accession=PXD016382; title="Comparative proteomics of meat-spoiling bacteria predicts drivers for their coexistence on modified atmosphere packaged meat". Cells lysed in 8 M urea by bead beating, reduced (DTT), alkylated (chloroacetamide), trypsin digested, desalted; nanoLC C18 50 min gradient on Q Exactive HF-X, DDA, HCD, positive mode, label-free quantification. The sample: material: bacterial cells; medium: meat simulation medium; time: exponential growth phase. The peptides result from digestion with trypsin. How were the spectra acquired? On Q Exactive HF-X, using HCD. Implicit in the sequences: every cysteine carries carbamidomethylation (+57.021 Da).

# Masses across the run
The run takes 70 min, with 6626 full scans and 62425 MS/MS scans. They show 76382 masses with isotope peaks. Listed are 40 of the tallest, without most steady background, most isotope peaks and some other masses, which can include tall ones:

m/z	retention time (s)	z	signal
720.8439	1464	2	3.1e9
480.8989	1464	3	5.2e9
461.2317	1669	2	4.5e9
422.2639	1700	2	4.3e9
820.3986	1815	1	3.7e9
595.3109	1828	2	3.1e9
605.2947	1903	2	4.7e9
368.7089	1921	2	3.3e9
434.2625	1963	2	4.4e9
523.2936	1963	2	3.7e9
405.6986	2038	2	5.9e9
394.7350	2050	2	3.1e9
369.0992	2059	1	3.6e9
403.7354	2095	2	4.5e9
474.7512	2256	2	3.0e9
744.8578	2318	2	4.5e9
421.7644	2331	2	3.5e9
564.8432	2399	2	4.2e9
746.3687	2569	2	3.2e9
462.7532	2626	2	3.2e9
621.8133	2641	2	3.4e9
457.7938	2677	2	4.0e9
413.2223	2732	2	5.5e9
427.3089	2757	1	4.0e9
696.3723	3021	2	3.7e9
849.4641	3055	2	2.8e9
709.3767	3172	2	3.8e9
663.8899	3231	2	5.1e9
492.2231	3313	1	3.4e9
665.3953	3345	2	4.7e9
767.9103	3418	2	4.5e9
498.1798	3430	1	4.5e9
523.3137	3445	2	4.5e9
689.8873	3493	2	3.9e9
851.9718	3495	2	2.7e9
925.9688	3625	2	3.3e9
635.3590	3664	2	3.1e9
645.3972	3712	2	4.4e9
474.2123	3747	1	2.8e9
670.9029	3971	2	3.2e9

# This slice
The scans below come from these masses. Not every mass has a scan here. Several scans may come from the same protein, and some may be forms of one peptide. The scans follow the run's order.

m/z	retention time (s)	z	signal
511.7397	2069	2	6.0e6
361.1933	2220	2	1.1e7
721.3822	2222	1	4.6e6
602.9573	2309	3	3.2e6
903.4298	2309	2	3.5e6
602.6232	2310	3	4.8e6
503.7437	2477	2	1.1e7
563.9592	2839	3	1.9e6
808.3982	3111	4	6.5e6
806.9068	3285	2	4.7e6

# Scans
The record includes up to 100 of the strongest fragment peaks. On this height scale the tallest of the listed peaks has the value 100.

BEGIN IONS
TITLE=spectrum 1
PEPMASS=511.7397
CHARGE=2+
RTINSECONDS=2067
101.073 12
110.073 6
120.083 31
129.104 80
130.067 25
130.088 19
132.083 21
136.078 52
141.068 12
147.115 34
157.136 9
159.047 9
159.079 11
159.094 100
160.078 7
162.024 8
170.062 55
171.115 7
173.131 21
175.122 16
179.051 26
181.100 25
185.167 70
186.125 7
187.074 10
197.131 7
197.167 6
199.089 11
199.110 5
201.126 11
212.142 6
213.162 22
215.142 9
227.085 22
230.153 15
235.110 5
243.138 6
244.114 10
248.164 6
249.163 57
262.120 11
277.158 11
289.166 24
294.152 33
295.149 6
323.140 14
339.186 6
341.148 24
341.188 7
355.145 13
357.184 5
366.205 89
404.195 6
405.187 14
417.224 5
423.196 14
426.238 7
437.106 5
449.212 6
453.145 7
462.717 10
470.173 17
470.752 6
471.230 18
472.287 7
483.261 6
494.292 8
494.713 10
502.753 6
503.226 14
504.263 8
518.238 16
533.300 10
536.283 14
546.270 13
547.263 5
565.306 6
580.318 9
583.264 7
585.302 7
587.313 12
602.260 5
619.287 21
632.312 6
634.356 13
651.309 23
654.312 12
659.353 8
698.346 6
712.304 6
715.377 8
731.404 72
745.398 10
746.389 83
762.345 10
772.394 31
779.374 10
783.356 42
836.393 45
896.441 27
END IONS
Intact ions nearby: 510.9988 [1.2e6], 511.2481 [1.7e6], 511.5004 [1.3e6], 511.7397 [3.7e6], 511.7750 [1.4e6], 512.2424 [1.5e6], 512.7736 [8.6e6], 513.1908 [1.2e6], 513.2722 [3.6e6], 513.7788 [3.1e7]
Candidate: WGQDLEM(+15.99)K (confidence 0.99)
From: EbsA family protein (RAK27_17725, A0AAW9KED2)
Fragment annotation:
m/z 101.073: immonium Q
m/z 129.104: y1-H2O
m/z 130.088: y1-NH3
m/z 147.115: y1
m/z 159.094: immonium W
m/z 230.153: y2-CH4SO
m/z 244.114: b2
m/z 294.152: y2
m/z 355.145: b3-NH3
m/z 357.184: int(QDL)
m/z 405.187: y3-H2O
m/z 423.196: y3
m/z 470.173: b4-NH3
m/z 503.226: parent-NH3++
m/z 536.283: y4
m/z 583.264: b5-NH3
m/z 587.313: y5-CH4SO
m/z 651.309: y5
m/z 712.304: b6-NH3
m/z 762.345: y6-NH3
m/z 772.394: y7-CH4SO
m/z 779.374: y6
m/z 836.393: y7
Looks chimeric with: YISIENQR (2+), giving y1 175.122, b2 277.158, y3 417.224, y4 546.270, y5 659.353, y6 746.389

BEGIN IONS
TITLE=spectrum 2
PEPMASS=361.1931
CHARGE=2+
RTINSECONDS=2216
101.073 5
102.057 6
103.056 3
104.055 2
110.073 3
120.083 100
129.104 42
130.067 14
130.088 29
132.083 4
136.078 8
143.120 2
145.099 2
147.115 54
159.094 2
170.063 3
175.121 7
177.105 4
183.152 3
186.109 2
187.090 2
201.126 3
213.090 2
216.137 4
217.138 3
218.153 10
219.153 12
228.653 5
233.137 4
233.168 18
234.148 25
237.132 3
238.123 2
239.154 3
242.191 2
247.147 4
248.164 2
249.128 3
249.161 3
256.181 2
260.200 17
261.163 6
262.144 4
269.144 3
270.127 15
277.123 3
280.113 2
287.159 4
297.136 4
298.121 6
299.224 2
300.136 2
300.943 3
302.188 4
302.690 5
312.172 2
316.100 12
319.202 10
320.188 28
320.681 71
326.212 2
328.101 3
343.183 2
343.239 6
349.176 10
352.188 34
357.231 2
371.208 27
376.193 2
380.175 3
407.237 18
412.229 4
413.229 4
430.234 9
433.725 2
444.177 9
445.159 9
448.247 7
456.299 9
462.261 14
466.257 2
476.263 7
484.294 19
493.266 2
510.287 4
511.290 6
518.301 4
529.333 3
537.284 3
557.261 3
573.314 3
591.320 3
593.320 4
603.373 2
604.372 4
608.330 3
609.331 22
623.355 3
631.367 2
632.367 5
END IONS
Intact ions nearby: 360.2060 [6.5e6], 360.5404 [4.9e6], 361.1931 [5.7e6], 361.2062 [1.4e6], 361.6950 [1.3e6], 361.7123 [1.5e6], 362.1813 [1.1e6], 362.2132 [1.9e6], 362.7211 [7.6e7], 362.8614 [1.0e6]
Candidate: TSALSDK (confidence 0.90)
From: Vitamin D-binding protein (GC, Q3MHN5, Bos taurus), a common contaminant
Fragment annotation:
m/z 130.088: y1-NH3
m/z 147.115: y1
m/z 262.144: y2
m/z 349.176: y3
m/z 352.188: parent-H2O++
m/z 462.261: y4
m/z 557.261: b6-H2O

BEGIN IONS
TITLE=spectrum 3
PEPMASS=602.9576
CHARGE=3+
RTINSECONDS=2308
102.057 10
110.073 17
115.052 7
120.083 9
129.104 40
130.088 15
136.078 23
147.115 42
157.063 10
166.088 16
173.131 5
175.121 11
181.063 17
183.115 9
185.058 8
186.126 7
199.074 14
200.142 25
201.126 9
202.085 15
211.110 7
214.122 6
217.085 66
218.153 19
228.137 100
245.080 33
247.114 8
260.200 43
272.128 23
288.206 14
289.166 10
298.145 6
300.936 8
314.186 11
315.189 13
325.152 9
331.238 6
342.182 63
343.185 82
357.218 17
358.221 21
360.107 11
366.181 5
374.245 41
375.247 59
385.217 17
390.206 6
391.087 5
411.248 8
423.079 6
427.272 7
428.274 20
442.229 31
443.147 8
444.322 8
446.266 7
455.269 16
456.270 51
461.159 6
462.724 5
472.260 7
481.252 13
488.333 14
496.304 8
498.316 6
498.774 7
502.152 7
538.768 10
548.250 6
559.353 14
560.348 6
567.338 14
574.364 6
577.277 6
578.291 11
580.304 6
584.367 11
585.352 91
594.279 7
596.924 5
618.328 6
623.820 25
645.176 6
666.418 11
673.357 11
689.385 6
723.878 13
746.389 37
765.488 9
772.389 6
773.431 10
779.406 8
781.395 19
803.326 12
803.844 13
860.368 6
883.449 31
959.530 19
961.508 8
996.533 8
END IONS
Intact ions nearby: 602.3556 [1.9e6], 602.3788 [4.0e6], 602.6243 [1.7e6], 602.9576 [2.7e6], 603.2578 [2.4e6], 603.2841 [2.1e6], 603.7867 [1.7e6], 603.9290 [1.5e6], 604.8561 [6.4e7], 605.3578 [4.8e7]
Candidate: DEDTVSYIHGATVENR selected as M+1 (confidence 0.99)
From: EbsA family protein (RAK27_17725, A0AAW9KED2)
Fragment annotation:
m/z 102.057: immonium E
m/z 110.073: immonium H
m/z 136.078: immonium Y
m/z 175.121: y1
m/z 217.085: a2
m/z 245.080: b2
m/z 289.166: y2
m/z 360.107: b3
m/z 442.229: y8++
m/z 443.147: b4-H2O
m/z 461.159: b4
m/z 498.774: y9++
m/z 580.304: y10++
m/z 618.328: y5
m/z 623.820: y11++
m/z 673.357: y12++
m/z 723.878: y13++
m/z 746.389: y7
m/z 772.389: y14-H2O++
m/z 781.395: y14++
m/z 883.449: y8
m/z 996.533: y9

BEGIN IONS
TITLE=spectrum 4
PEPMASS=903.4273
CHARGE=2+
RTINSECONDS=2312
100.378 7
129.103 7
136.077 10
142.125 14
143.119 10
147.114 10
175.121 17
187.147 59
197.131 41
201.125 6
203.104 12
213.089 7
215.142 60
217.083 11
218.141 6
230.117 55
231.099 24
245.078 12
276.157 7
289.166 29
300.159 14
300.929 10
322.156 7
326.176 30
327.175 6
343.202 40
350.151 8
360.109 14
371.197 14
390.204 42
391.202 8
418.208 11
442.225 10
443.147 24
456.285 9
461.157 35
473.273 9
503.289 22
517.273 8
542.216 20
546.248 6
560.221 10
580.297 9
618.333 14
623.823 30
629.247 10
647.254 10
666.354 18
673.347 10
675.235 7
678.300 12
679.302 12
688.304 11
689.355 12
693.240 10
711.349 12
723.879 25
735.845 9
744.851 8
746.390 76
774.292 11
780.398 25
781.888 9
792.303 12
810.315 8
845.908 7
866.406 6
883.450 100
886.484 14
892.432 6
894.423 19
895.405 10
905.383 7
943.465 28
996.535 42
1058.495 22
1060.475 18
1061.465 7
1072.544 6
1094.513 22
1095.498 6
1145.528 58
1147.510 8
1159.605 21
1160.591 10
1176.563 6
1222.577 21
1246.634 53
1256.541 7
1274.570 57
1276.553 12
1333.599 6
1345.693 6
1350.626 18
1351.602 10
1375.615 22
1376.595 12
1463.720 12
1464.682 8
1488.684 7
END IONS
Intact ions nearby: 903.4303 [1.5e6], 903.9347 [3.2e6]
Candidate: DEDTVSYIHGATVENR (confidence 0.99)
From: EbsA family protein (RAK27_17725, A0AAW9KED2)
Fragment annotation:
m/z 136.077: immonium Y
m/z 175.121: y1
m/z 217.083: a2
m/z 245.078: b2
m/z 289.166: y2
m/z 360.109: b3
m/z 418.208: y3
m/z 442.225: y8++
m/z 443.147: b4-H2O
m/z 461.157: b4
m/z 517.273: y4
m/z 542.216: b5-H2O
m/z 560.221: b5
m/z 580.297: y10++
m/z 618.333: y5
m/z 623.823: y11++
m/z 629.247: b6-H2O
m/z 647.254: b6
m/z 673.347: y12++
m/z 689.355: y6
m/z 723.879: y13++
m/z 746.390: y7
m/z 792.303: b7-H2O
m/z 810.315: b7
m/z 845.908: y15++
m/z 866.406: y8-NH3
m/z 883.450: y8
m/z 894.423: parent-H2O++
m/z 905.383: b8-H2O
m/z 996.535: y9
m/z 1060.475: b9
m/z 1159.605: y10
m/z 1246.634: y11
m/z 1345.693: y12
Looks chimeric with: TQIIQQSDTISESEAR (2+), giving b2 230.117, b3 343.202, b4 456.285, y10 1094.513, y12 1350.626, y13 1463.720

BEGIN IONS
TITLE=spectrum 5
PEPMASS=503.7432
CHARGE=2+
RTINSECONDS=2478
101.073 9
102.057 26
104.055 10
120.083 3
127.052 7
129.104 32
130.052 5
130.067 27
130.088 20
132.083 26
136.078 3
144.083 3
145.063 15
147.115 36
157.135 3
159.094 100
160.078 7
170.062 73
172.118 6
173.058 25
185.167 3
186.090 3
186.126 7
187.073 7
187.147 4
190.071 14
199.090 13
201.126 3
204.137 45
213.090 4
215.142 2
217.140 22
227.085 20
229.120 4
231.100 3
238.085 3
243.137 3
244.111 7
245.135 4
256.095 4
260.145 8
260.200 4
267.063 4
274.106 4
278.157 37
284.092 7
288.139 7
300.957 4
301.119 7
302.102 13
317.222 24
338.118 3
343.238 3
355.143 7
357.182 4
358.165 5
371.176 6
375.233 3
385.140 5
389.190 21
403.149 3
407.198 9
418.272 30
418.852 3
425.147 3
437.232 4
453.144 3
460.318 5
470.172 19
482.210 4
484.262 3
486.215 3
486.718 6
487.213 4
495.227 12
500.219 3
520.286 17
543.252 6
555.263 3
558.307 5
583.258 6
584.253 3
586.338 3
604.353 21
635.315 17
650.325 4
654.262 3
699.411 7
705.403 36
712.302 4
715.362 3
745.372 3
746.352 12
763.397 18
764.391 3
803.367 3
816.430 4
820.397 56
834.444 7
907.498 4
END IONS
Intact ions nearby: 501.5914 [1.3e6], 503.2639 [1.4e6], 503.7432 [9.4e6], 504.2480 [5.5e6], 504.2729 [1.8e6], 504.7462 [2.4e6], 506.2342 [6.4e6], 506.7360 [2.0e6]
Compared with scan 1, the neutral mass is about 15.99 Da lighter. The peaks in common include scan 1's b2 and y1. Shifted by that mass: that scan's y2 to 278.157, y3 to 407.198, y4 to 520.286, y5 to 635.315, y7 to 820.397.
Candidate: WGQDLEMK (confidence 0.99)
From: EbsA family protein (RAK27_17725, A0AAW9KED2)
Fragment annotation:
m/z 101.073: immonium Q
m/z 102.057: immonium E
m/z 104.055: immonium M
m/z 129.104: y1-H2O
m/z 130.088: y1-NH3
m/z 147.115: y1
m/z 159.094: immonium W
m/z 244.111: b2
m/z 260.145: y2-H2O
m/z 278.157: y2
m/z 301.119: int(GQD)
m/z 355.143: b3-NH3
m/z 357.182: int(QDL)
m/z 358.165: int(DLE)
m/z 389.190: y3-H2O
m/z 407.198: y3
m/z 470.172: b4-NH3
m/z 495.227: parent-NH3++
m/z 520.286: y4
m/z 583.258: b5-NH3
m/z 635.315: y5
m/z 712.302: b6-NH3
m/z 746.352: y6-NH3
m/z 803.367: y7-NH3
m/z 820.397: y7

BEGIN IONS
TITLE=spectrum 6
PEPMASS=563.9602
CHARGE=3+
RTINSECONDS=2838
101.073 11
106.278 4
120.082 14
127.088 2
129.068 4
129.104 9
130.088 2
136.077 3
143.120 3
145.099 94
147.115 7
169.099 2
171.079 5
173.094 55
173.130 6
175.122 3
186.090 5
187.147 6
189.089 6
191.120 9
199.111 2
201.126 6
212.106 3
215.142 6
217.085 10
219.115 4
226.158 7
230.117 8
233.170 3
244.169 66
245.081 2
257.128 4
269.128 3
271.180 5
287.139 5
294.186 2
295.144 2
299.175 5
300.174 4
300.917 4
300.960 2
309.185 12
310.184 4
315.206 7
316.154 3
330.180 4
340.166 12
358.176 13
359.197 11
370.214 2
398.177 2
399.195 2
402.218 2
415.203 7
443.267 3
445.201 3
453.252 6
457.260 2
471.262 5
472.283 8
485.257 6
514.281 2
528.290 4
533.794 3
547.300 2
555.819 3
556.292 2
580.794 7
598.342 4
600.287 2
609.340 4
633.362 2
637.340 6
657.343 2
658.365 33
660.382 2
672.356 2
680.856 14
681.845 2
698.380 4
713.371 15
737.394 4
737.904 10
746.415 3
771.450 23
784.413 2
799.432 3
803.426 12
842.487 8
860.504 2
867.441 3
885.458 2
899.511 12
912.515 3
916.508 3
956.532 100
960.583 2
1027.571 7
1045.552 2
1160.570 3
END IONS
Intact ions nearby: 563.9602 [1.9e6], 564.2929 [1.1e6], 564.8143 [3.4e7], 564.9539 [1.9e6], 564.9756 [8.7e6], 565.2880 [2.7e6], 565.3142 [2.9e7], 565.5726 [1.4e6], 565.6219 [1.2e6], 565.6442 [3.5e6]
Candidate: TDISIDEIGHATVYR (confidence 0.90)
From: EbsA family protein (RAK27_17725, A0AAW9KED2)
Fragment annotation:
m/z 136.077: immonium Y
m/z 175.122: y1
m/z 189.089: a2
m/z 217.085: b2
m/z 399.195: b4-H2O
m/z 402.218: y7++
m/z 514.281: y9-H2O++
m/z 580.794: y10++
m/z 609.340: y5
m/z 637.340: y11++
m/z 680.856: y12++
m/z 737.394: y13++
m/z 746.415: y6
m/z 803.426: y7
m/z 916.508: y8
m/z 1045.552: y9
m/z 1160.570: y10
Looks chimeric with: TAGGAIWLDPK (2+), giving y1 147.115, b2 173.094, b3 230.117, y2 244.169, b4 287.139, b5 358.176, y3 359.197, b6 471.262, y4 472.283, b7 657.343, y5 658.365, y6 771.450, y7 842.487, b9 885.458, y8 899.511, y9 956.532, y10 1027.571

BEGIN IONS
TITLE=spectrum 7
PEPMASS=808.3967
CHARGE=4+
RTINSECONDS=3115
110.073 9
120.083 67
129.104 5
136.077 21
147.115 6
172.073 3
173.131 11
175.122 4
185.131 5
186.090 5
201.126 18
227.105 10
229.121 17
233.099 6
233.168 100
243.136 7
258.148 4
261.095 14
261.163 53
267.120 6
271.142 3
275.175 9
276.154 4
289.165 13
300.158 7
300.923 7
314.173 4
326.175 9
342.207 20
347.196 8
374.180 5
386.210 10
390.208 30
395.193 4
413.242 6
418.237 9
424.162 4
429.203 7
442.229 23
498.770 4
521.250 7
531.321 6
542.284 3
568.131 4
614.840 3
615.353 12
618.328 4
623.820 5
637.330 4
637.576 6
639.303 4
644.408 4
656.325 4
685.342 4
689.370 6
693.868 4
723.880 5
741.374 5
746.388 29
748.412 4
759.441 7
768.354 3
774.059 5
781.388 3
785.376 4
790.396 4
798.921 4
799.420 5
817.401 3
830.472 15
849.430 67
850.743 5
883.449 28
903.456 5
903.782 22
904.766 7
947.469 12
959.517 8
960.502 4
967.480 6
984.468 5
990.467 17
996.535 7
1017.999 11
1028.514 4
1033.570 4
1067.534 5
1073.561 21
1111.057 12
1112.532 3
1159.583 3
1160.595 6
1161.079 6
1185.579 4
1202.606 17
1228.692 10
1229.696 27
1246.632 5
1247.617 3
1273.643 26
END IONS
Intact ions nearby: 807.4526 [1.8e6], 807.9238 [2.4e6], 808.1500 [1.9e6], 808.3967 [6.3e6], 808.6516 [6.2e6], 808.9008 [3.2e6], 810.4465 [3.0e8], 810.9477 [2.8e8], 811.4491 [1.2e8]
Candidate: FLEMYPEVSVTKDEDTVSYIHGATVENR selected as M+1 (confidence 0.99)
From: EbsA family protein (RAK27_17725, A0AAW9KED2)
Fragment annotation:
m/z 110.073: immonium H
m/z 120.083: immonium F
m/z 136.077: immonium Y
m/z 173.131: int(VT-CO)
m/z 175.122: y1
m/z 201.126: int(VT)
m/z 227.105: int(PE)
m/z 229.121: int(EV)
m/z 233.099: int(EM-CO)
m/z 233.168: a2
m/z 243.136: int(LE)
m/z 261.095: int(EM)
m/z 261.163: b2
m/z 289.165: y2
m/z 326.175: int(PEV)
m/z 374.180: int(LEM)
m/z 390.208: b3
m/z 424.162: int(EMY)
m/z 442.229: y8++
m/z 498.770: y9++
m/z 521.250: b4
m/z 618.328: y5
m/z 623.820: y11++
m/z 689.370: y6
m/z 723.880: y13++
m/z 746.388: y7
m/z 774.059: y21+++
m/z 781.388: y14++
m/z 849.430: y23+++
m/z 883.449: y8
m/z 903.782: y24+++
m/z 947.469: y25+++
m/z 967.480: y17++
m/z 990.467: y26+++
m/z 996.535: y9
m/z 1017.999: y18++
m/z 1067.534: y19++
m/z 1111.057: y20++
m/z 1159.583: y10
m/z 1160.595: y21++
m/z 1246.632: y11
m/z 1273.643: y23++

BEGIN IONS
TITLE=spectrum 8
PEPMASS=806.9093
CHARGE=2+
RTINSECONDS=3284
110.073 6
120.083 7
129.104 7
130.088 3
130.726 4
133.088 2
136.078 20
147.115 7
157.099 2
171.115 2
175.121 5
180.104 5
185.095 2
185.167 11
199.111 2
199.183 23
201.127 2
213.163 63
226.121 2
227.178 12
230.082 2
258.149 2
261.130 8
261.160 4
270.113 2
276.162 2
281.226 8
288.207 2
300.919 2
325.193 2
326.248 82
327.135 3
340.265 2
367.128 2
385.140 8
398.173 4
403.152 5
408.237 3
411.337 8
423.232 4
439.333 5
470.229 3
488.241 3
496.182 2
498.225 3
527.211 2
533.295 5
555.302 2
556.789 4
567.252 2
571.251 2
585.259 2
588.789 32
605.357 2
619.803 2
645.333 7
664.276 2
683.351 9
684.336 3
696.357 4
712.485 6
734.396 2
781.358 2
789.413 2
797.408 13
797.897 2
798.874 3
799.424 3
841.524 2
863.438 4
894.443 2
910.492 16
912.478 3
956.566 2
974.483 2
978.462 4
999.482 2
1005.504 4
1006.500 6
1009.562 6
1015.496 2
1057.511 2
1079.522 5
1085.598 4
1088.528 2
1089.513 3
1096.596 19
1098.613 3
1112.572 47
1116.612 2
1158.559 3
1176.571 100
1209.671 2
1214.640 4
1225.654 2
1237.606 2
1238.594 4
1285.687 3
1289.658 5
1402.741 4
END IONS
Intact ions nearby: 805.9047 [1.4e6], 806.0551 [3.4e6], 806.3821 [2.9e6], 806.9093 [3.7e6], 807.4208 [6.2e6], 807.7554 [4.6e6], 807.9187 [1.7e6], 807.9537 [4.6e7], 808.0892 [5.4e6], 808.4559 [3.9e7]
Candidate: NDEHSVVLYFFNK selected as M+1 (confidence 0.70)
From: EbsA family protein (RAK27_17725, A0AAW9KED2), if the peptide is right
Fragment annotation:
m/z 110.073: immonium H
m/z 120.083: immonium F
m/z 129.104: y1-H2O
m/z 130.088: y1-NH3
m/z 136.078: immonium Y
m/z 147.115: y1
m/z 230.082: b2
m/z 261.160: y2
m/z 408.237: y3
m/z 496.182: b4
m/z 555.302: y4
m/z 664.276: b6-H2O
m/z 683.351: y11-NH3++
m/z 781.358: b7
m/z 797.408: parent-H2O++
m/z 797.897: parent-NH3++
m/z 894.443: b8
m/z 1057.511: b9
m/z 1098.613: y9-H2O
m/z 1116.612: y9

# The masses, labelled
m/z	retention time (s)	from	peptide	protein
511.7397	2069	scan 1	WGQDLEM(+15.99)K	EbsA family protein (A0AAW9KED2)
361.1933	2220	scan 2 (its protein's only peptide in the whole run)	TSALSDK	GC of Bos taurus, a contaminant (rests on one peptide)
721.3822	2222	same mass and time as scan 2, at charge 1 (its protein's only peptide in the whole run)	TSALSDK	GC of Bos taurus, a contaminant (rests on one peptide)
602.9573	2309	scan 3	DEDTVSYIHGATVENR selected as M+1	EbsA family protein (A0AAW9KED2)
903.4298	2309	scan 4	DEDTVSYIHGATVENR	EbsA family protein (A0AAW9KED2)
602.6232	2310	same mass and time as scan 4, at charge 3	DEDTVSYIHGATVENR	EbsA family protein (A0AAW9KED2)
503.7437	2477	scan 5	WGQDLEMK	EbsA family protein (A0AAW9KED2)
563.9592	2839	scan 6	TDISIDEIGHATVYR	EbsA family protein (A0AAW9KED2)
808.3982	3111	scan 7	FLEMYPEVSVTKDEDTVSYIHGATVENR selected as M+1	EbsA family protein (A0AAW9KED2)
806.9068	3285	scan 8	NDEHSVVLYFFNK selected as M+1 (uncertain)	EbsA family protein (A0AAW9KED2), if the peptide is right

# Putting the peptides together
- Scans 1, 3, 4, 5, 6 and 7: 4 peptides of EbsA family protein (RAK27_17725, A0AAW9KED2). These scans cover residues 83-105 and 128-155 of its 164 residues. Scan 8 may belong here too.